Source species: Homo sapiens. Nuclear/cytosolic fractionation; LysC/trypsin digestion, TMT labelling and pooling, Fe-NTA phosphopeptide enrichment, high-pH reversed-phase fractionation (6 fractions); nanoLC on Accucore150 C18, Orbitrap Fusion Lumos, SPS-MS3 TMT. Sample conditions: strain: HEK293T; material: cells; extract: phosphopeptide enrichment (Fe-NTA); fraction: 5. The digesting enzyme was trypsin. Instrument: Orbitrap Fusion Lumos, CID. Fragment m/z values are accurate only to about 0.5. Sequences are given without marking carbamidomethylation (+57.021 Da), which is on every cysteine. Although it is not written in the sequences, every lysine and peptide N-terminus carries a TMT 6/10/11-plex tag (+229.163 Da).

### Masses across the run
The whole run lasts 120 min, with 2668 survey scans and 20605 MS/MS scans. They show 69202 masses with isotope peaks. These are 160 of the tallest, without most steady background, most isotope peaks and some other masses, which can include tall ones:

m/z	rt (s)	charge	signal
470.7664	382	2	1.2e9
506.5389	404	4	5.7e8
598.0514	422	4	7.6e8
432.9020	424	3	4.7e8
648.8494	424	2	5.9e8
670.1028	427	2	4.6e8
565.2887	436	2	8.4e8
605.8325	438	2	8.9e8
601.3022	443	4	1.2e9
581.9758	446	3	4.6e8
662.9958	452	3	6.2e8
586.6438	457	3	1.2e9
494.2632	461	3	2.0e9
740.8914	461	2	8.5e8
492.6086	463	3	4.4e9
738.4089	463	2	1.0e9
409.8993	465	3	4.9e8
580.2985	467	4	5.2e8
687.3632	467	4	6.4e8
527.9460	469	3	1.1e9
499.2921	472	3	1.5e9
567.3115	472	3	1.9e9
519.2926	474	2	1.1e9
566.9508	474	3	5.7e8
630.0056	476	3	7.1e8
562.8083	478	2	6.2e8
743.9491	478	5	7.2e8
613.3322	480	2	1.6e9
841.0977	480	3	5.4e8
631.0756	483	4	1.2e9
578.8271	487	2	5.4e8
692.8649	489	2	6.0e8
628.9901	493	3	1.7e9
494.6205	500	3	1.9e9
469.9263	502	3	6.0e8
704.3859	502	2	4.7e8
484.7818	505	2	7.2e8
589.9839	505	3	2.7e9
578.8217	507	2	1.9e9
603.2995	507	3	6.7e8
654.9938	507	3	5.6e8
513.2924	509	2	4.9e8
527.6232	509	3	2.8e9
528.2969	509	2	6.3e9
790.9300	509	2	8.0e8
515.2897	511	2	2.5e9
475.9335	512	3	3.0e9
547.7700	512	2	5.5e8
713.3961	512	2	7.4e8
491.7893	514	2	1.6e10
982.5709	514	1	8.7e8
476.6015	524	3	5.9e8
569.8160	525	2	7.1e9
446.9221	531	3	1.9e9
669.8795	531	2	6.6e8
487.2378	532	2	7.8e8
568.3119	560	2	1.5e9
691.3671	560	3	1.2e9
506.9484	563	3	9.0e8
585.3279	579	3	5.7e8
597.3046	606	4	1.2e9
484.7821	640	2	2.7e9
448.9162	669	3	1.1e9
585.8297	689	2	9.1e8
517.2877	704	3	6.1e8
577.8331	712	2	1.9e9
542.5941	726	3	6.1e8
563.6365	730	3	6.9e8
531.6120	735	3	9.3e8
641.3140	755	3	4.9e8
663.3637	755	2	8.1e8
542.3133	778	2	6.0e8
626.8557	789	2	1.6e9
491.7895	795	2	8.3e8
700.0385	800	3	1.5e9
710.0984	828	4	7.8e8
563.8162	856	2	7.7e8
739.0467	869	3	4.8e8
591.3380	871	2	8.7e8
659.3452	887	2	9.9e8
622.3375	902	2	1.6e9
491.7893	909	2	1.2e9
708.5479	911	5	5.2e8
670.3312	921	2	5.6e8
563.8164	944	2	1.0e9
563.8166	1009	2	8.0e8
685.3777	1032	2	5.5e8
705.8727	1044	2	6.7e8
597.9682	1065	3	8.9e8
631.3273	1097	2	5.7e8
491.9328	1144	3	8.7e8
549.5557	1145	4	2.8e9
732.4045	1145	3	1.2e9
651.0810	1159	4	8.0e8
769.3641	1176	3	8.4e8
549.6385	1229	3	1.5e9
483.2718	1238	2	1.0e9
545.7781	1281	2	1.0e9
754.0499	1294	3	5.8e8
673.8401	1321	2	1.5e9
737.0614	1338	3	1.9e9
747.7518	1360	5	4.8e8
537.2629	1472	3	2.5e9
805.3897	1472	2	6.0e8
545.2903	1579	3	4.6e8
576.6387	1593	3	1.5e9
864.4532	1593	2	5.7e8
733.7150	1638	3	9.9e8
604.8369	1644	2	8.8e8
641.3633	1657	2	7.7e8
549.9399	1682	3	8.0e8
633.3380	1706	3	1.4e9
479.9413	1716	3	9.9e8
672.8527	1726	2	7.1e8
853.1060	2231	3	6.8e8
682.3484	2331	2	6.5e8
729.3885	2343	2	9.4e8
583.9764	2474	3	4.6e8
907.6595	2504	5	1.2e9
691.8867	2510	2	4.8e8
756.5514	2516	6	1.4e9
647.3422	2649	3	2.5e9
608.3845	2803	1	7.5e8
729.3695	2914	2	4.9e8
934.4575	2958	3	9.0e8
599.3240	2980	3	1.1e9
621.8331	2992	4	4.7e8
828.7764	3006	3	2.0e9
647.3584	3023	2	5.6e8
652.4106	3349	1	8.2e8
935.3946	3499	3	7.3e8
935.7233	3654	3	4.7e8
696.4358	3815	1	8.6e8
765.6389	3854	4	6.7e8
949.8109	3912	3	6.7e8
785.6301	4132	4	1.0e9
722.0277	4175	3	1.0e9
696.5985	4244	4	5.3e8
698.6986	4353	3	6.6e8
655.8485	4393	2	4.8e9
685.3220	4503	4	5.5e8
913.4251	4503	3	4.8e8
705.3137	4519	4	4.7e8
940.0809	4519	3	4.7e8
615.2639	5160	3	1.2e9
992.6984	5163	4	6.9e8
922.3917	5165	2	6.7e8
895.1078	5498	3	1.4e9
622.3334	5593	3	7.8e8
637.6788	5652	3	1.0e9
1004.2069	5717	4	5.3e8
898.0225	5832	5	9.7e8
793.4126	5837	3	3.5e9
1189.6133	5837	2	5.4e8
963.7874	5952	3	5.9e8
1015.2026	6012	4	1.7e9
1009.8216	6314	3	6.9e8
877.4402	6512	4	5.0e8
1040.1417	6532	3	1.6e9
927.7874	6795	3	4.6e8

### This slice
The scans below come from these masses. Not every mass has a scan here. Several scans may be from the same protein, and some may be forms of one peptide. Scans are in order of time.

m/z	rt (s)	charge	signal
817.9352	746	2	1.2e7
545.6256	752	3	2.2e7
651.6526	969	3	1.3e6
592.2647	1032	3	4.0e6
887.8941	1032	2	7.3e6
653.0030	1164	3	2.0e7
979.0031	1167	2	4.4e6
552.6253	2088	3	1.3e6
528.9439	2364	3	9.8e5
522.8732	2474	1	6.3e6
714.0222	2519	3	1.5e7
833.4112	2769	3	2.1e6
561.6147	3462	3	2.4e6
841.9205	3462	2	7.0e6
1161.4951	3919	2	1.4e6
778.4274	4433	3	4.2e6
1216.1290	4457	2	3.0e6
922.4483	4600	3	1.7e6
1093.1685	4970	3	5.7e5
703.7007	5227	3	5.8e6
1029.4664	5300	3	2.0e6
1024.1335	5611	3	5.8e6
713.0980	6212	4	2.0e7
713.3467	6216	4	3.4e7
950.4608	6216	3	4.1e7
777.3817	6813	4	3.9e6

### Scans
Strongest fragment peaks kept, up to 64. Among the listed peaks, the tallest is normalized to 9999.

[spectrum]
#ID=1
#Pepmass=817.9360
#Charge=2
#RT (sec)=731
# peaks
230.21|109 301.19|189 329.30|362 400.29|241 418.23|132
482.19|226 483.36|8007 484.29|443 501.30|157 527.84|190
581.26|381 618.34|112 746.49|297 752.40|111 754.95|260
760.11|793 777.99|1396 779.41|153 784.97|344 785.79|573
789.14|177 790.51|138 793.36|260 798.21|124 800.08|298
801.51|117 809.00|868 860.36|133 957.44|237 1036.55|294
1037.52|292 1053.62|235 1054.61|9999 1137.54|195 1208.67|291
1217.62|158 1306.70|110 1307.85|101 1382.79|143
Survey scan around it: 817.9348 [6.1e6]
Explained peaks: 329.30: b(1)+, 400.29: b(2)+, 483.36: b(3)-H3PO4+, 484.29: b(3)-H3PO4+ 13C, 581.26: b(3)+, 746.49: y(4)+, 809.00: prec-H2O++, 957.44: y(6)+, 1036.55: y(7)-H2O+, 1054.61: y(7)+, 1208.67: y(9)-H3PO4+, 1217.62: y(8)-H2O+
Sequence: VAT(ph)PPNQNQK, probability 99%

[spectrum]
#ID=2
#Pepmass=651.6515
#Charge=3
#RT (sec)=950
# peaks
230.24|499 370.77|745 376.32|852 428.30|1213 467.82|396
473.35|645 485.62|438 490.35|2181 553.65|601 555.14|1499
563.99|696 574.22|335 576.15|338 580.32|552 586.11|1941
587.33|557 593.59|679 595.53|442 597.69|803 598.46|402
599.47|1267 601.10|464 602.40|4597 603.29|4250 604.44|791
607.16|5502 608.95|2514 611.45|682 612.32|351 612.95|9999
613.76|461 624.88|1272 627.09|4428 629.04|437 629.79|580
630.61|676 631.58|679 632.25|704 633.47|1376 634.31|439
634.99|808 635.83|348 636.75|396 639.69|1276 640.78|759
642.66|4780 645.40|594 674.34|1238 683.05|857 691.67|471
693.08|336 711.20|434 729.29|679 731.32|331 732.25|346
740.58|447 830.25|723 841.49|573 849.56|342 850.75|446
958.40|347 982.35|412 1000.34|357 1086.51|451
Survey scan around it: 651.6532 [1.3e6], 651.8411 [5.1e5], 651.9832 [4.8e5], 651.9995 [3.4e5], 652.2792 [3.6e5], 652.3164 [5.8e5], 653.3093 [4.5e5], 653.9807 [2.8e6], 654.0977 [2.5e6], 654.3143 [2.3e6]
Explained peaks: 376.32: y(1)+, 428.30: y(5)++, 473.35: y(2)-NH3+, 490.35: y(2)+, 563.99: y(8)-H3PO4++, 607.16: b(9)++, 612.95: y(8)++, 627.09: b(10)-H3PO4++, 729.29: b(5)+
Sequence: GLNSQSS(ph)DDHLNK, probability 55%; else GLNSQS(ph)SDDHLNK, probability 40%
Too few site-determining ions to place the modification firmly.

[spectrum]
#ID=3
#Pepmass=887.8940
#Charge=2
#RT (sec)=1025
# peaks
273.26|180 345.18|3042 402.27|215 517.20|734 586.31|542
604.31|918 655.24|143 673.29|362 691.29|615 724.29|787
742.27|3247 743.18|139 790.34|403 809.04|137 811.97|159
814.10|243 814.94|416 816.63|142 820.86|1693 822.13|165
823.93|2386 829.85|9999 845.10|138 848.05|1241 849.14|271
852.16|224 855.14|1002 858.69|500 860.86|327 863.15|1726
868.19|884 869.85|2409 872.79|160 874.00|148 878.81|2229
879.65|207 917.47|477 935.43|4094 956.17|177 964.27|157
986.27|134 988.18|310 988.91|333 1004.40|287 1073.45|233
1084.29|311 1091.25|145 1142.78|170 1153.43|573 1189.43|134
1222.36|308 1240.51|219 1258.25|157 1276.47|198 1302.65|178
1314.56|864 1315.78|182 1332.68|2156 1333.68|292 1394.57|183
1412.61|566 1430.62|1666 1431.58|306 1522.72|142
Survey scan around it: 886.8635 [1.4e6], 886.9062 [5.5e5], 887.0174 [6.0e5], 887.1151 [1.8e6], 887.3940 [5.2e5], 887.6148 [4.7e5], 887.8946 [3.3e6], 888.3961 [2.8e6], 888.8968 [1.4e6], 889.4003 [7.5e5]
Explained peaks: 345.18: b(1)+, 517.20: y(5)+, 604.31: y(6)+, 691.29: y(7)+, 742.27: b(6)-H3PO4+, 743.18: b(6)-H3PO4+ 13C, 878.81: prec-H2O++, 917.47: y(9)-H2O+, 935.43: y(9)+, 1004.40: y(10)-H3PO4+, 1073.45: b(9)-H3PO4+, 1153.43: b(9)-H2O+, 1240.51: b(10)-H2O+, 1332.68: y(14)-H3PO4+, 1333.68: y(14)-H3PO4+ 13C, 1412.61: y(14)-H2O+, 1430.62: y(14)+, 1431.58: y(14)+ 13C
Sequence: N(deam)GPSSS(ph)PFSSPASSR, probability 85%; else something else, probability 15%

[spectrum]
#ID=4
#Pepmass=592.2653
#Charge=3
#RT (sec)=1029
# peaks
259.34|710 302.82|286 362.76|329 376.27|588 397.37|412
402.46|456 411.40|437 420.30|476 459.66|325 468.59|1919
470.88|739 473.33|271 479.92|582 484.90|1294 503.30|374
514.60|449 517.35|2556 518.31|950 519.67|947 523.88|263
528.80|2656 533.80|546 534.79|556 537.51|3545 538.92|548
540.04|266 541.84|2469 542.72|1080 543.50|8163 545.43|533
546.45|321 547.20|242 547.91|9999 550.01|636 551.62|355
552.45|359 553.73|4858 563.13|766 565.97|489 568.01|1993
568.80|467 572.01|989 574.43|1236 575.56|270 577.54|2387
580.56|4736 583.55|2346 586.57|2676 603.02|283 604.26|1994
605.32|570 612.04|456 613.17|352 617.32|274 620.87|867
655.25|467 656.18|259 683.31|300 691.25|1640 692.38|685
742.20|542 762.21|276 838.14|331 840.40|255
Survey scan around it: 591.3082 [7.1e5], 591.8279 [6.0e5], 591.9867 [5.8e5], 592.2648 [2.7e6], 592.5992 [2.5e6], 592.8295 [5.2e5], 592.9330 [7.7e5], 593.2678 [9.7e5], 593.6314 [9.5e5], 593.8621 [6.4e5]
Explained peaks: -
Sequence: not identified

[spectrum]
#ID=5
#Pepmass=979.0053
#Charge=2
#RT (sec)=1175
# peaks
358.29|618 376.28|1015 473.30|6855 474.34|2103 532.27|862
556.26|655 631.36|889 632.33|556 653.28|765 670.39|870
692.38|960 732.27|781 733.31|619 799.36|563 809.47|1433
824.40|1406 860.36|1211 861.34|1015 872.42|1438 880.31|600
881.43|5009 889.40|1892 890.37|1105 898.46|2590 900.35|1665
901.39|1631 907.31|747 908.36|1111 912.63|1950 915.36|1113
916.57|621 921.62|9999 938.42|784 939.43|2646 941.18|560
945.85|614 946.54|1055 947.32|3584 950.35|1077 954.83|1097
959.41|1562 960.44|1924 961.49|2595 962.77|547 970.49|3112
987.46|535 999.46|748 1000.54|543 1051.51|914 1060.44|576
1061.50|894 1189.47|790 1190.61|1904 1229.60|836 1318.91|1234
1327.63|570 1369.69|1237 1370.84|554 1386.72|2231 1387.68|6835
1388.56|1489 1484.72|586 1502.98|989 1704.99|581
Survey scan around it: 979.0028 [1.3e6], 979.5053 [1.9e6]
Explained peaks: 376.28: y(1)+, 473.30: y(2)+, 474.34: y(2)+ 13C, 532.27: b(3)+, 631.36: b(4)+, 670.39: y(4)-H3PO4+, 732.27: b(5)+, 799.36: y(5)-H3PO4+, 860.36: b(6)+, 880.31: y(5)-NH3+, 900.35: y(6)-H3PO4+, 959.41: b(7)+, 999.46: y(7)-H3PO4+, 1000.54: y(7)-H3PO4+ 13C, 1060.44: b(8)+, 1189.47: b(9)+, 1327.63: y(10)-H3PO4+, 1386.72: b(11)-H3PO4+, 1484.72: b(11)+
Sequence: QSSVTQVTEQS(ph)PK, probability 99%

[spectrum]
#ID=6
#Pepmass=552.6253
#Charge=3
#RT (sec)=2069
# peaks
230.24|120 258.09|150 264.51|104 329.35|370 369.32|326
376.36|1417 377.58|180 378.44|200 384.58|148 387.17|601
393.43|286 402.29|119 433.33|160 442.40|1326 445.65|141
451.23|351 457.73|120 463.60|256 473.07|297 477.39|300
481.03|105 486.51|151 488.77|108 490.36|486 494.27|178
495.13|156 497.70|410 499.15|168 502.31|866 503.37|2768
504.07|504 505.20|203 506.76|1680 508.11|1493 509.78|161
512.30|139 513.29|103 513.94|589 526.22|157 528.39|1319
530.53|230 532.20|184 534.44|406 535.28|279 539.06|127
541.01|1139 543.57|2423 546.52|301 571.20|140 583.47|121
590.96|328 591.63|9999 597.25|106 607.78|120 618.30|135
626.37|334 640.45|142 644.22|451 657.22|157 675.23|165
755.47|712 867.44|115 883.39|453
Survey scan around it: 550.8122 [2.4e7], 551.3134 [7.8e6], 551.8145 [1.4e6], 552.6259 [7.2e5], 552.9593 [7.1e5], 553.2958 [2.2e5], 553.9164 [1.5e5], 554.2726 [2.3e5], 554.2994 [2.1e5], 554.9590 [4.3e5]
Explained peaks: 329.35: b(1)+, 369.32: b(5)-H2O++, 376.36: y(1)+, 387.17: y(4)++, 442.40: b(2)+ or b(6)++, 451.23: y(5)++, 477.39: y(2)+, 506.76: b(7)++ or y(6)-H2O++, 591.63: b(9)-H3PO4++, 644.22: y(3)+
Sequence: VLPSEQES(ph)TK, probability 80%; else VLPSEQEST(ph)K, probability 20%
Too few site-determining ions to place the modification firmly.

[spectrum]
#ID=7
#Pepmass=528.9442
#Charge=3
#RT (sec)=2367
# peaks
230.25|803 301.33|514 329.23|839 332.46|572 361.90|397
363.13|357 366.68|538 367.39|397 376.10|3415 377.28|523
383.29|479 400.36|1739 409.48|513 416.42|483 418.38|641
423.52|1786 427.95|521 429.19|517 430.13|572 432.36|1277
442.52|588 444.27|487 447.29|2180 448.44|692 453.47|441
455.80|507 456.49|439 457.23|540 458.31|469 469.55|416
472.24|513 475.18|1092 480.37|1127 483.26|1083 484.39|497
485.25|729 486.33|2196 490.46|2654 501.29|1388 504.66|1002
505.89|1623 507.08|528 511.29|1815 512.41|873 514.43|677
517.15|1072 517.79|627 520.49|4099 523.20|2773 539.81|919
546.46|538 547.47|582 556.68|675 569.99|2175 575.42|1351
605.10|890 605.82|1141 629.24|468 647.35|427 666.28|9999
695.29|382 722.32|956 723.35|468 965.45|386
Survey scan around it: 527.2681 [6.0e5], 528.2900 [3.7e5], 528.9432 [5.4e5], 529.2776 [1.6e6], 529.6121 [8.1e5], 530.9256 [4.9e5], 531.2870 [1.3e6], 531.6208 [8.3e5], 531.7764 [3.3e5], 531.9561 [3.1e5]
Explained peaks: 361.90: y(4)++, 376.10: y(1)+, 377.28: y(1)+ 13C, 383.29: b(5)-H3PO4++, 418.38: y(5)++, 432.36: b(5)++, 447.29: y(2)+, 448.44: y(2)+ 13C, 505.89: b(6)++, 520.49: b(7)-H3PO4++, 523.20: prec-H2O+++, 569.99: b(7)++, 575.42: y(3)+, 605.10: b(8)++, 722.32: y(4)+, 723.35: y(4)+ 13C
Sequence: S(ph)EHSLFQAK, probability 70%; else SEHS(ph)LFQAK, probability 30%
Too few site-determining ions to place the modification firmly.

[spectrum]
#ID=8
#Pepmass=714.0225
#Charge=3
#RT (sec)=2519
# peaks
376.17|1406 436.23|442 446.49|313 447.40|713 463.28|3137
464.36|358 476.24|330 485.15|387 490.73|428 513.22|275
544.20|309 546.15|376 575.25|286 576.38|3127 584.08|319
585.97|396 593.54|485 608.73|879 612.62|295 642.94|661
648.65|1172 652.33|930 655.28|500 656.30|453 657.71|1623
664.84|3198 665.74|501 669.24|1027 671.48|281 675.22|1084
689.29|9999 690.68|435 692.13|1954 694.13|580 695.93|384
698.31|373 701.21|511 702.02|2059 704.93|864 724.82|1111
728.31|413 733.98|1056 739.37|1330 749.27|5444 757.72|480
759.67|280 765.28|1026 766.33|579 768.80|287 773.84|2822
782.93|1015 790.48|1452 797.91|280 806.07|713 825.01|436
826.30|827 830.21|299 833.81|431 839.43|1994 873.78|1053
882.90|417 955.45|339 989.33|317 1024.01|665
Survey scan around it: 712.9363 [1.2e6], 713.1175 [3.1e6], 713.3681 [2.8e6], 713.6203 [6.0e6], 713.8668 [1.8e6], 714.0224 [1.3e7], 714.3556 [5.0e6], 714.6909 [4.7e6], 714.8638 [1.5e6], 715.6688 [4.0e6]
Explained peaks: 376.17: y(1)+, 436.23: b(6)-H3PO4++, 463.28: y(2)+, 464.36: y(2)+ 13C, 544.20: b(8)-H3PO4++, 576.38: y(3)+, 608.73: b(9)-H3PO4++, 648.65: b(9)-H2O++, 652.33: b(10)-H3PO4++, 655.28: b(4)-H3PO4+, 657.71: b(9)++, 701.21: b(10)++, 733.98: b(11)-H3PO4++, 739.37: y(4)+, 773.84: b(11)-H2O++, 782.93: b(11)++, 790.48: b(12)-H3PO4++, 826.30: y(5)+, 833.81: b(13)-H3PO4++, 839.43: b(12)++, 873.78: b(13)-H2O++, 882.90: b(13)++, 955.45: y(6)+
Sequence: RLSS(ph)SESEESYLSK, probability 50%; else RLS(ph)SSESEESYLSK, probability 35%; else RLSSS(ph)ESEESYLSK, probability 15%
Too few site-determining ions to place the modification firmly.

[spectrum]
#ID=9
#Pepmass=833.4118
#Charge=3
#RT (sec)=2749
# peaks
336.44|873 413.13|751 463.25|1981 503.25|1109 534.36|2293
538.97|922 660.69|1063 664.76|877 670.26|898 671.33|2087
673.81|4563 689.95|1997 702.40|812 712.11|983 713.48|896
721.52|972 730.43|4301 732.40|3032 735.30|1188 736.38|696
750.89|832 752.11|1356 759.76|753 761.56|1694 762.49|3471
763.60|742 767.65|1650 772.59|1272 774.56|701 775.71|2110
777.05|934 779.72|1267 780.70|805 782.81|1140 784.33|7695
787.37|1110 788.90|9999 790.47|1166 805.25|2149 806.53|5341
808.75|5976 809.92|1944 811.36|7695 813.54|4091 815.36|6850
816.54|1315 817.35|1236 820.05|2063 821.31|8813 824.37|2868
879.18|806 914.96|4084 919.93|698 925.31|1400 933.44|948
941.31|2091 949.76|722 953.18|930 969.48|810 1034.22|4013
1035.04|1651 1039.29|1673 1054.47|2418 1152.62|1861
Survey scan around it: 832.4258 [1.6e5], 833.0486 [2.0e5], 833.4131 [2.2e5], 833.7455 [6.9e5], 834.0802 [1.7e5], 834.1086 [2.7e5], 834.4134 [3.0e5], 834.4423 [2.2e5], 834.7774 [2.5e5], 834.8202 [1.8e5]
Explained peaks: 336.44: y(4)++, 463.25: y(2)+, 534.36: y(3)+, 671.33: y(4)+, 673.81: y(11)++, 713.48: b(5)-H3PO4+, 730.43: y(12)++, 772.59: y(5)+, 811.36: b(5)+, 813.54: b(13)++, 815.36: b(14)-H3PO4++, 969.48: b(17)-H3PO4++, 1039.29: b(7)+, 1054.47: b(8)-H3PO4+, 1152.62: b(8)+
Sequence: VNS(ph)NSLDLPSSSDTTHASK, probability 50%; else VNSNS(ph)LDLPSSSDTTHASK, probability 40%
Too few site-determining ions to place the modification firmly.

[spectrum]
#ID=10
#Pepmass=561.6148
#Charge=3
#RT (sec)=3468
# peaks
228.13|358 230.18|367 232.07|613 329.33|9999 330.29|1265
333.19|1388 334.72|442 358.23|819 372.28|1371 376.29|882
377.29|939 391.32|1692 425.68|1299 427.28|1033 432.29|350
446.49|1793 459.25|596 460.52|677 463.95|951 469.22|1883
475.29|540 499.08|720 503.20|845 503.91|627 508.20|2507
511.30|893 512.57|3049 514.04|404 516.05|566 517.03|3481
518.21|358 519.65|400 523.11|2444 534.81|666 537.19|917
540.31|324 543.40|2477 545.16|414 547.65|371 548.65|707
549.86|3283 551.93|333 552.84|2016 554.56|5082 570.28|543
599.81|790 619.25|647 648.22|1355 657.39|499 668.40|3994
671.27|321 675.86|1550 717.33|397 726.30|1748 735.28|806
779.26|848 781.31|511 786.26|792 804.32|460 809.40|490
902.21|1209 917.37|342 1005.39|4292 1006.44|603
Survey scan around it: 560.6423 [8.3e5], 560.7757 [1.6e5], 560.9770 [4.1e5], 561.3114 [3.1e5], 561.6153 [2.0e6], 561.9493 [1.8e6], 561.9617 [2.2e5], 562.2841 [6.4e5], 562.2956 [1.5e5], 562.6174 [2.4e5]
Explained peaks: 232.07: y(2)+, 333.19: y(3)+, 358.23: b(2)+, 425.68: b(7)-H3PO4++, 427.28: a(3)+, 446.49: y(4)+, 459.25: y(9)-H3PO4++, 469.22: b(8)-H3PO4++, 508.20: y(9)++, 552.84: b(9)-H2O++, 554.56: b(4)+, 570.28: b(10)-H3PO4++, 619.25: b(10)++, 648.22: y(6)+, 668.40: b(5)+, 675.86: b(11)++, 726.30: b(12)++, 735.28: y(7)+, 804.32: y(8)-H3PO4+, 902.21: y(8)+
Sequence: GAPVNIS(ph)SSDLTGR, probability 95%

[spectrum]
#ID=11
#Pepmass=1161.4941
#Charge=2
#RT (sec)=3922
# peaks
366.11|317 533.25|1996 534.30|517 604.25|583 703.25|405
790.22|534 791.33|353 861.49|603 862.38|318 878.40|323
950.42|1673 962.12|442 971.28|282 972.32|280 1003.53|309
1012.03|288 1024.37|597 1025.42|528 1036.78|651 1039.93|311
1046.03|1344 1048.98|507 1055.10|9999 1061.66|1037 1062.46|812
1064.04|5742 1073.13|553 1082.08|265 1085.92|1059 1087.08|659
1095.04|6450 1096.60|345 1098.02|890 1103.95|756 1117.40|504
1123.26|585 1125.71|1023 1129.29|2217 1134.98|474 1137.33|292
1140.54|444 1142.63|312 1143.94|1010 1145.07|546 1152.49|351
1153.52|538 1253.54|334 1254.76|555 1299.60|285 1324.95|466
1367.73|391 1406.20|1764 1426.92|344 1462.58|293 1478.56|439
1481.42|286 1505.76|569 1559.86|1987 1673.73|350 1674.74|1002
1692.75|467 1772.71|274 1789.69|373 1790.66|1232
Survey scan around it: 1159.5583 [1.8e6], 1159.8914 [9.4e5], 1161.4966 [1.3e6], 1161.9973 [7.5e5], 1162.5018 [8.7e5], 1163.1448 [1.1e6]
Explained peaks: 533.25: y(5)+, 534.30: y(5)+ 13C, 604.25: b(4)-H3PO4+, 703.25: y(7)+, 790.22: y(8)+, 791.33: y(8)+ 13C, 861.49: y(9)+, 862.38: y(9)+ 13C, 971.28: b(7)-H3PO4+, 1024.37: y(10)+, 1129.29: b(9)-H3PO4+, 1253.54: y(13)+, 1789.69: b(15)+
Sequence: S(ph)SSMSS(ph)LTGAYASGIPSSSR, probability 15%; else SSS(ph)MSS(ph)LTGAYASGIPSSSR, probability 15%; else SS(ph)SMSS(ph)LTGAYASGIPSSSR, probability 10%; else S(ph)SSMS(ph)SLTGAYASGIPSSSR, probability 10%; else something else, probability 50%
Too few site-determining ions to place the modification firmly.

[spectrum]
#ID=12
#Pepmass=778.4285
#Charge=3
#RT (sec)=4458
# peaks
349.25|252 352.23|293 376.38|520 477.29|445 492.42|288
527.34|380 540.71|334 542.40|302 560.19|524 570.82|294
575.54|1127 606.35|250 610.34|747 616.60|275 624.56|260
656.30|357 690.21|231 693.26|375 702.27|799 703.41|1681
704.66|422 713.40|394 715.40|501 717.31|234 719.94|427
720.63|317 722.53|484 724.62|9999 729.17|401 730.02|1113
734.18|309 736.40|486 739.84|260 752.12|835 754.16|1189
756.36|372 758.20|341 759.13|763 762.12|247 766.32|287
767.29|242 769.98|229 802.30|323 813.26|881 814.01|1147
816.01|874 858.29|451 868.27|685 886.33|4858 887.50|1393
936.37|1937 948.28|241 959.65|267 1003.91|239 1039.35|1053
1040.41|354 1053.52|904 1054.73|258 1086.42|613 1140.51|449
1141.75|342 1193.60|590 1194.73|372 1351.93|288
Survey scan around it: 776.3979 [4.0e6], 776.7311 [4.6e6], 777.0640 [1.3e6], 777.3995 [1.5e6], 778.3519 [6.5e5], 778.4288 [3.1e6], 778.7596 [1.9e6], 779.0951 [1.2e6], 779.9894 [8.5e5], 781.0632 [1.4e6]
Explained peaks: 477.29: y(2)+, 540.71: b(9)++, 560.19: b(4)+, 570.82: y(9)++, 606.35: y(3)+, 703.41: y(4)+, 724.62: y(12)++, 756.36: y(5)-H2O+, 816.01: b(15)++, 886.33: b(7)+, 959.65: y(17)++, 1053.52: y(8)+, 1140.51: y(9)+, 1193.60: b(10)+, 1194.73: b(10)+ 13C
Sequence: ADSGPTQPPLSLS(-h2o)PAPETK, probability 75%; else ADSGPTQPPLS(-h2o)LSPAPETK, probability 5%; else something else, probability 20%
Too few site-determining ions to place the modification firmly.

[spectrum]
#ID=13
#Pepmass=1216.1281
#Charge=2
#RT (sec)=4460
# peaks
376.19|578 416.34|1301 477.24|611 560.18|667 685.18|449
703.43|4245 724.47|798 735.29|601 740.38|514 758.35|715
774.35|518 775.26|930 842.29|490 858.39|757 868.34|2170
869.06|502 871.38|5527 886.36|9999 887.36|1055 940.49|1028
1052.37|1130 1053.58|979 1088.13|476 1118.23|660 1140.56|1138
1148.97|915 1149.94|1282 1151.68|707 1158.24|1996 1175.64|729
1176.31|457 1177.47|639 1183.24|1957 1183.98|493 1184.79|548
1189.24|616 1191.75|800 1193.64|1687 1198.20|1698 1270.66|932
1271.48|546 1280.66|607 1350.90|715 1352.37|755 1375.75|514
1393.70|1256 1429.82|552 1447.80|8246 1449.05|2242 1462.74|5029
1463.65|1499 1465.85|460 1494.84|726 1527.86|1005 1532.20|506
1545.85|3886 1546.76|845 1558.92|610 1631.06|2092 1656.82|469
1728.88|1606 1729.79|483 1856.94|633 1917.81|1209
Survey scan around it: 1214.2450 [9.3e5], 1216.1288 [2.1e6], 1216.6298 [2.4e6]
Explained peaks: 376.19: y(1)+, 416.34: b(2)+, 477.24: y(2)+, 560.18: b(4)+, 703.43: y(4)+, 724.47: y(12)-H3PO4++, 740.38: b(6)-H2O+, 758.35: b(6)+, 774.35: y(5)+, 858.39: a(7)+, 868.34: b(7)-H2O+, 871.38: y(6)+, 886.36: b(7)+, 887.36: b(7)+ 13C, 940.49: y(7)-H3PO4+, 1140.56: y(9)-H3PO4+, 1151.68: y(8)+, 1175.64: b(10)-H2O+, 1193.64: b(10)+, 1280.66: b(11)+, 1350.90: y(11)-H3PO4+, 1375.75: b(12)-H2O+, 1393.70: b(12)+, 1447.80: y(12)-H3PO4+, 1462.74: b(13)-H3PO4+, 1463.65: b(13)-H3PO4+ 13C, 1527.86: y(12)-H2O+, 1545.85: y(12)+, 1546.76: y(12)+ 13C, 1631.06: b(15)-H3PO4+, 1656.82: y(13)-NH3+, 1728.88: b(15)+, 1729.79: b(15)+ 13C, 1856.94: b(17)-H3PO4+, 1917.81: y(17)-H3PO4+
Sequence: ADSGPTQPPLSLS(ph)PAPETK, probability 99%

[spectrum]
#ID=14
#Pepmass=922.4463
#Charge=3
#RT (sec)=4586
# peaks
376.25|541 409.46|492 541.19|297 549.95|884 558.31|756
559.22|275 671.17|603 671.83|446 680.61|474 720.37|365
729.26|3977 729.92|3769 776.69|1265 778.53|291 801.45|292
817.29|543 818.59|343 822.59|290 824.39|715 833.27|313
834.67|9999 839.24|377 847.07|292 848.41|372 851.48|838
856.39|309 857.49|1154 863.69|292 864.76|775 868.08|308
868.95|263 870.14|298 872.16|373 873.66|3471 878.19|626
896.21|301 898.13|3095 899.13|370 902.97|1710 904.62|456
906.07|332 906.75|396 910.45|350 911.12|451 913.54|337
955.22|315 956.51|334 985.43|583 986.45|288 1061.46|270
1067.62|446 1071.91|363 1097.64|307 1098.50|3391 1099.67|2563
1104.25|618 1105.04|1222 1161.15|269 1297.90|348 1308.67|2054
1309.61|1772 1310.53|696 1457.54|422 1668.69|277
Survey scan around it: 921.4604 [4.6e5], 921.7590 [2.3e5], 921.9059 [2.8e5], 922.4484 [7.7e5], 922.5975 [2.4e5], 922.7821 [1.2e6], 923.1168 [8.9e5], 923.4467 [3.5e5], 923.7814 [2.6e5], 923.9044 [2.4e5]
Explained peaks: 376.25: y(1)+, 549.95: b(8)++, 558.31: b(3)+, 559.22: b(3)+ 13C, 720.37: y(4)+, 729.26: y(10)++, 776.69: y(11)-H2O++, 817.29: y(5)+, 834.67: y(12)++, 985.43: b(7)+, 986.45: b(7)+ 13C, 1071.91: b(17)++, 1098.50: b(8)+, 1099.67: b(8)+ 13C, 1308.67: b(10)+, 1309.61: b(10)+ 13C, 1457.54: y(10)+
Sequence: QTVPSENIPLPECS(ph)SPPSCK, probability 55%; else QTVPSENIPLPECSS(ph)PPSCK, probability 45%
Too few site-determining ions to place the modification firmly.

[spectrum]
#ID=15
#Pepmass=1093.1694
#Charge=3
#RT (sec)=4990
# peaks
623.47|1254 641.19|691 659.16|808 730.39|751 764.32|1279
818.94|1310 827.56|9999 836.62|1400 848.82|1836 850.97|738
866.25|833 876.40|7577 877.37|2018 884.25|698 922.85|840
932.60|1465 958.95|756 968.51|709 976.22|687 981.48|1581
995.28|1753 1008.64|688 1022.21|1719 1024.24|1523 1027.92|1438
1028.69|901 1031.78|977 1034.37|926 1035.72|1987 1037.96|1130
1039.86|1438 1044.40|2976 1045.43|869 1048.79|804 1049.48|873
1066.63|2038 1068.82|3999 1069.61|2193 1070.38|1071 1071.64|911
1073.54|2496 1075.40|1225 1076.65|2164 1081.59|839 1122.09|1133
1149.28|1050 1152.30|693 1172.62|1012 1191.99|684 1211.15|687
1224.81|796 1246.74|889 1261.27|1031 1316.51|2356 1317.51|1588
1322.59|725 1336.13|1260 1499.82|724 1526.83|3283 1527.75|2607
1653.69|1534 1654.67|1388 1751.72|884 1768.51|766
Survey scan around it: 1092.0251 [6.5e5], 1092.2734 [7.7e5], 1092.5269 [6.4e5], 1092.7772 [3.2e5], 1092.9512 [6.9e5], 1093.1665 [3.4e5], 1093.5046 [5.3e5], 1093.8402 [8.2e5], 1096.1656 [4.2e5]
Explained peaks: 623.47: b(10)++, 641.19: y(5)-H2O+, 659.16: y(5)+, 818.94: y(14)-H2O++, 827.56: y(15)-H3PO4++ or y(14)++, 876.40: y(15)++, 884.25: y(16)-H3PO4++, 932.60: y(17)-H3PO4++ or y(16)++, 981.48: y(17)++, 1049.48: y(9)+, 1081.59: y(19)++, 1152.30: b(21)-H3PO4++, 1191.99: b(21)-H2O++, 1261.27: b(23)-H3PO4++, 1316.51: b(11)+ or y(11)-NH3+, 1526.83: b(13)+, 1527.75: b(13)+ 13C, 1653.69: y(15)-H3PO4+, 1751.72: y(15)+
Sequence: SHNVAAGSYEAPLPPGS(ph)FHGDFAYGTYR, probability 90%

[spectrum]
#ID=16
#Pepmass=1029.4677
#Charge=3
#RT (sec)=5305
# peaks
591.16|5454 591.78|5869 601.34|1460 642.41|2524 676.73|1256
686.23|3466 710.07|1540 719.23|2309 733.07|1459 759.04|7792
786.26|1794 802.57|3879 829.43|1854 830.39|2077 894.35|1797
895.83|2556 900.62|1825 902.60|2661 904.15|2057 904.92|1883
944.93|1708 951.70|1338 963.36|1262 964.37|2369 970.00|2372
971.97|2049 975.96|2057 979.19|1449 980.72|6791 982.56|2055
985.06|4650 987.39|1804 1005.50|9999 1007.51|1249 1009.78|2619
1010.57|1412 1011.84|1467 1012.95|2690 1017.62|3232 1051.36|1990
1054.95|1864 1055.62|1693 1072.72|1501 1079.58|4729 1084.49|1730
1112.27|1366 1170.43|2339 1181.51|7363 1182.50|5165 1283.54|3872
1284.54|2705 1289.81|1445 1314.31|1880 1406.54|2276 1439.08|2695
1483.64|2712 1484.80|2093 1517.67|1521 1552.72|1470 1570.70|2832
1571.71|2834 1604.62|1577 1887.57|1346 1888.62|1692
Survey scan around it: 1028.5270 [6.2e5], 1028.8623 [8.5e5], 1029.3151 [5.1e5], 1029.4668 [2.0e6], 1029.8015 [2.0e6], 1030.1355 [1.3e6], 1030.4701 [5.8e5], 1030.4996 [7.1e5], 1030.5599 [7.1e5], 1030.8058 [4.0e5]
Explained peaks: 591.78: y(11)++, 642.41: b(9)++, 686.23: y(6)+, 710.07: y(14)-H3PO4++ or y(13)++, 759.04: y(14)++, 802.57: y(15)++, 894.35: b(6)+, 902.60: y(17)++, 987.39: y(9)+, 1084.49: y(10)+, 1170.43: b(8)+, 1181.51: y(11)+, 1182.50: y(11)+ 13C, 1283.54: b(9)+, 1284.54: b(9)+ 13C, 1483.64: b(11)+, 1484.80: b(11)+ 13C, 1552.72: b(12)-H2O+, 1570.70: b(12)+, 1571.71: b(12)+ 13C
Sequence: NSNM(ox)SDEFISLSPGT(ph)PPSTLSSSSYR, probability 80%; else NSNM(ox)SDEFISLS(ph)PGTPPSTLSSSSYR, probability 5%
Too few site-determining ions to place the modification firmly.

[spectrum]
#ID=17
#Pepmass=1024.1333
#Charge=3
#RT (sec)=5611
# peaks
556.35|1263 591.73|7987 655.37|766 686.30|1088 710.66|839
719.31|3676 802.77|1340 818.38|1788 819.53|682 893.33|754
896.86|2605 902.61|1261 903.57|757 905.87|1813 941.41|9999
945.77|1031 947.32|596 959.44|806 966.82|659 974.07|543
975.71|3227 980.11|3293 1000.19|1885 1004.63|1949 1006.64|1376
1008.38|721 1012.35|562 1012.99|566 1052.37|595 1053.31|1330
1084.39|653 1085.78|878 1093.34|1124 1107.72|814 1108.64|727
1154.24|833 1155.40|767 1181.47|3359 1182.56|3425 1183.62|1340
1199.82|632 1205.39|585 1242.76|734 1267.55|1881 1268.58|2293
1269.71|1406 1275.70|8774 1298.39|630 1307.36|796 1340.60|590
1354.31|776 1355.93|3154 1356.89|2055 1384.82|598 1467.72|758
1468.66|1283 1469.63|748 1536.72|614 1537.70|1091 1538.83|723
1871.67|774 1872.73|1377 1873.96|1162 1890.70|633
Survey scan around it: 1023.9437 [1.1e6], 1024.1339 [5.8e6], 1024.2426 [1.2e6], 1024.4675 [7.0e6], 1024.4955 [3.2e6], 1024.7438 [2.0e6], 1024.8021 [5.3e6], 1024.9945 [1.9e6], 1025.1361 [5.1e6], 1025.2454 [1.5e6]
Explained peaks: 591.73: y(11)++, 686.30: y(6)+, 719.31: y(14)++, 802.77: y(15)++, 893.33: y(17)-H2O++, 896.86: b(15)-H3PO4++, 902.61: y(17)++, 945.77: b(15)++, 959.44: y(18)++, 1084.39: y(10)+, 1085.78: b(18)++, 1154.24: y(21)++ or b(8)+, 1181.47: y(11)+, 1267.55: b(9)+, 1467.72: b(11)+, 1536.72: b(12)-H3PO4+
Sequence: NSNMSDEFISLS(ph)PGTPPSTLSSSSYR, probability 70%; else NSNMSDEFISLSPGT(ph)PPSTLSSSSYR, probability 15%; else something else, probability 15%
Too few site-determining ions to place the modification firmly.

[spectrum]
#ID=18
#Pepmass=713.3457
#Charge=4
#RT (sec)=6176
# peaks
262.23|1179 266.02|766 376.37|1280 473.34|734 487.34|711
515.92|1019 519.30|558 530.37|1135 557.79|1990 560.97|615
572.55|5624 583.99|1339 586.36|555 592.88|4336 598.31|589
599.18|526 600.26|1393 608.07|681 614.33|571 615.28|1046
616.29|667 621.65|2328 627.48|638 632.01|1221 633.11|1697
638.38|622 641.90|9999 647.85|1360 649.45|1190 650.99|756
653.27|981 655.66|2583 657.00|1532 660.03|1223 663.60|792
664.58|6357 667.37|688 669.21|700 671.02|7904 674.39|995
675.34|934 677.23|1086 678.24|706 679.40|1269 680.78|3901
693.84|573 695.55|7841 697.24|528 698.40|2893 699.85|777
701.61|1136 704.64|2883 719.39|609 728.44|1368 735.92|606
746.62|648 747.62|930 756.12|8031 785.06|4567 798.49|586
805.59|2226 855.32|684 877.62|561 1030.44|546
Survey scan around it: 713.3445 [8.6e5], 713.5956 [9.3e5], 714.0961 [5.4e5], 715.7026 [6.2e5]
Explained peaks: 376.37: y(1)+, 473.34: b(3)+, 530.37: y(3)+, 592.88: y(10)-H3PO4++, 641.90: y(10)++, 649.45: y(11)-H3PO4++, 671.02: b(10)++, 679.40: b(11)-H3PO4++ or y(4)-H2O+, 697.24: y(4)+, 698.40: y(11)++, 719.39: b(11)-H2O++, 728.44: b(11)++, 735.92: b(12)-H3PO4++, 756.12: y(12)++, 785.06: b(12)++, 798.49: b(6)+, 805.59: y(13)++, 1030.44: b(8)-H3PO4+
Sequence: VGSPLDYS(ph)LVDLPSTN(deam)GQS(ph)PGK, probability 80%; else something else, probability 20%

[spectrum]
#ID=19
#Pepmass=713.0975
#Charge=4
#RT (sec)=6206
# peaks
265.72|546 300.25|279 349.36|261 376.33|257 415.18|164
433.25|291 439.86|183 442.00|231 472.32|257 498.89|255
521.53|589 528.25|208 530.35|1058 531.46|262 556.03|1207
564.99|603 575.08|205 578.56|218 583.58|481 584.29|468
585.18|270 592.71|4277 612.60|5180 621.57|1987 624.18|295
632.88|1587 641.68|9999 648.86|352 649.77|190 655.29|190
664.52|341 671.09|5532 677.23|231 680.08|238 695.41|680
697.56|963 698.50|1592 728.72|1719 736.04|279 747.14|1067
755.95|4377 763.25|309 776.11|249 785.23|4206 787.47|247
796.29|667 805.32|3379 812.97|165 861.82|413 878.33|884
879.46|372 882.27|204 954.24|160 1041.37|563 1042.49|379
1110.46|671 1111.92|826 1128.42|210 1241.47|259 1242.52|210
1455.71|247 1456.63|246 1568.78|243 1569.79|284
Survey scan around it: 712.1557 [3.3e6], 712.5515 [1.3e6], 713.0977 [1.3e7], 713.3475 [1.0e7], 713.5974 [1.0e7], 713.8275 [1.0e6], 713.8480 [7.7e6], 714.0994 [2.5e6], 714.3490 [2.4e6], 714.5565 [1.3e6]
Explained peaks: 265.72: y(3)++, 300.25: y(4)-H3PO4++, 349.36: y(4)++, 376.33: y(1)+, 433.25: y(2)+, 498.89: y(7)++, 530.35: y(3)+, 531.46: y(3)+ 13C, 592.71: y(9)++ or y(10)-H3PO4++, 641.68: y(10)++, 648.86: y(11)-H3PO4++, 671.09: b(10)++, 697.56: y(4)+ or y(11)++, 728.72: b(11)++, 736.04: b(12)-H3PO4++, 747.14: y(12)-NH3++, 763.25: b(5)+, 785.23: b(12)++, 805.32: y(13)++, 878.33: b(6)+, 879.46: b(6)+ 13C, 882.27: y(6)+, 1041.37: b(7)+, 1042.49: b(7)+ 13C, 1110.46: b(8)-H2O+, 1111.92: b(19)-H3PO4++, 1128.42: b(8)+, 1241.47: b(9)+, 1455.71: b(11)+, 1456.63: b(11)+ 13C, 1568.78: b(12)+, 1569.79: b(12)+ 13C
Sequence: VGS(ph)PLDYSLVDLPSTNGQS(ph)PGK, probability 98%

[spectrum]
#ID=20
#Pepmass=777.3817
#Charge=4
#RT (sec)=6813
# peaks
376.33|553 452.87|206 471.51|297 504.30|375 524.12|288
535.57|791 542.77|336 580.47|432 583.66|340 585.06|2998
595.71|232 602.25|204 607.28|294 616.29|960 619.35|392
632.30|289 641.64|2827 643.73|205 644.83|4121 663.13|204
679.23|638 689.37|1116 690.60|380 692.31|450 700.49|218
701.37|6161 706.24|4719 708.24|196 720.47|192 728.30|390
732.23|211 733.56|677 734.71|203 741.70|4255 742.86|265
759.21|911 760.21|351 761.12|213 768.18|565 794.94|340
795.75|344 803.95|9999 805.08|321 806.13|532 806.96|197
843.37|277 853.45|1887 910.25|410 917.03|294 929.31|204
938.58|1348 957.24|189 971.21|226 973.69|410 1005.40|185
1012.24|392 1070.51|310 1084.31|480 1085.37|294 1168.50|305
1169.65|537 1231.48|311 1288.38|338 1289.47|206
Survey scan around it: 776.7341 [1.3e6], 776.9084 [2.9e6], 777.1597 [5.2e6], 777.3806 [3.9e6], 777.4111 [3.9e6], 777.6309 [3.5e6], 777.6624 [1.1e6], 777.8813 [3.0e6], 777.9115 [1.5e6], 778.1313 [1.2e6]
Explained peaks: 376.33: y(1)+, 504.30: y(2)+, 585.06: a(3)+, 616.29: b(8)++, 632.30: y(3)+, 644.83: b(9)++, 741.70: b(11)-H2O++, 803.95: y(12)++, 853.45: y(13)++, 938.58: y(15)++, 1012.24: y(16)++, 1084.31: b(7)+, 1085.37: b(7)+ 13C, 1231.48: b(8)+
Sequence: SES(ph)NEDLFGLVPFDEITGSQQQK, probability 60%; else S(ph)ESNEDLFGLVPFDEITGSQQQK, probability 35%
Too few site-determining ions to place the modification firmly.

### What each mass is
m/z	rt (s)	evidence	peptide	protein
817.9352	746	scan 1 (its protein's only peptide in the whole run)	VAT(ph)PPNQNQK	TMEM214 (rests on one peptide)
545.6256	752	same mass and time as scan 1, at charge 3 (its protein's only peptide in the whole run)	VAT(ph)PPNQNQK	TMEM214 (rests on one peptide)
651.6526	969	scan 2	GLNSQSS(ph)DDHLNK (site uncertain)	POM121 (or a close relative)
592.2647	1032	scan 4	not assigned	-
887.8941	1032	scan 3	N(deam)GPSSS(ph)PFSSPASSR	POM121 (or a close relative)
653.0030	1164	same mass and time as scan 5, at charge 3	QSSVTQVTEQS(ph)PK	ZNF638
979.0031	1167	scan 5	QSSVTQVTEQS(ph)PK	ZNF638
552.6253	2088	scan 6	VLPSEQES(ph)TK (site uncertain)	RSF1
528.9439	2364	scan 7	S(ph)EHSLFQAK (site uncertain)	NAV1
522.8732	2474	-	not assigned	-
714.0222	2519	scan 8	RLSS(ph)SESEESYLSK (site uncertain)	RSF1
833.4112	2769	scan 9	VNS(ph)NSLDLPSSSDTTHASK (site uncertain)	NAV1
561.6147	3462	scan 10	GAPVNIS(ph)SSDLTGR	CSNK1D (or a close relative)
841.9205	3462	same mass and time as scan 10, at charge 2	GAPVNIS(ph)SSDLTGR	CSNK1D (or a close relative)
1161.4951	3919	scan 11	S(ph)SSMSS(ph)LTGAYASGIPSSSR (only a guess)	POM121, if the peptide is right
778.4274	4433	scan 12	ADSGPTQPPLSLS(-h2o)PAPETK (uncertain)	SEC16A, if the peptide is right
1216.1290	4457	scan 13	ADSGPTQPPLSLS(ph)PAPETK	SEC16A
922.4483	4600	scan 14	QTVPSENIPLPECS(ph)SPPSCK (site uncertain)	BARD1
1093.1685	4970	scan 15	SHNVAAGSYEAPLPPGS(ph)FHGDFAYGTYR	SEC16A
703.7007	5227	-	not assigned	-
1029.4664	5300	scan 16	NSNM(ox)SDEFISLSPGT(ph)PPSTLSSSSYR (site uncertain)	BARD1
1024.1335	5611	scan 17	NSNMSDEFISLS(ph)PGTPPSTLSSSSYR (site uncertain)	BARD1
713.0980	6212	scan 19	VGS(ph)PLDYSLVDLPSTNGQS(ph)PGK	RSF1
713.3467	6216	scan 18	VGSPLDYS(ph)LVDLPSTN(deam)GQS(ph)PGK (uncertain)	RSF1, if the peptide is right
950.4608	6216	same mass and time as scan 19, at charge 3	VGS(ph)PLDYSLVDLPSTNGQS(ph)PGK	RSF1
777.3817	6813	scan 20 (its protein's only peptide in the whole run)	SES(ph)NEDLFGLVPFDEITGSQQQK (site uncertain)	BMP2K (rests on one peptide)

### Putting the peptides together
- Scans 2 and 3: 2 peptides of Nuclear envelope pore membrane protein POM 121 (POM121, Q96HA1). These scans cover residues 375-387 and 430-444 of its 1249 residues. Each could also come from a close relative. Scan 11 may belong here too.
- Scans 6, 8 and 19: 3 peptides of Remodeling and spacing factor 1 (RSF1, Q96T23). These scans cover residues 1243-1256, 1329-1338 and 1357-1378 of its 1441 residues. Scan 18 may belong here too.
- Scans 7 and 9: 2 peptides of Neuron navigator 1 (NAV1, Q8NEY1). These scans cover residues 142-150 and 804-822 of its 1877 residues.
- Scans 13 and 15: 2 peptides of Protein transport protein Sec16A (SEC16A, O15027). These scans cover residues 1382-1409 and 2071-2089 of its 2357 residues. Scan 12 may belong here too.
- Scans 14, 16 and 17: 2 peptides of BRCA1-associated RING domain protein 1 (BARD1, Q99728). These scans cover residues 350-369 and 380-405 of its 777 residues.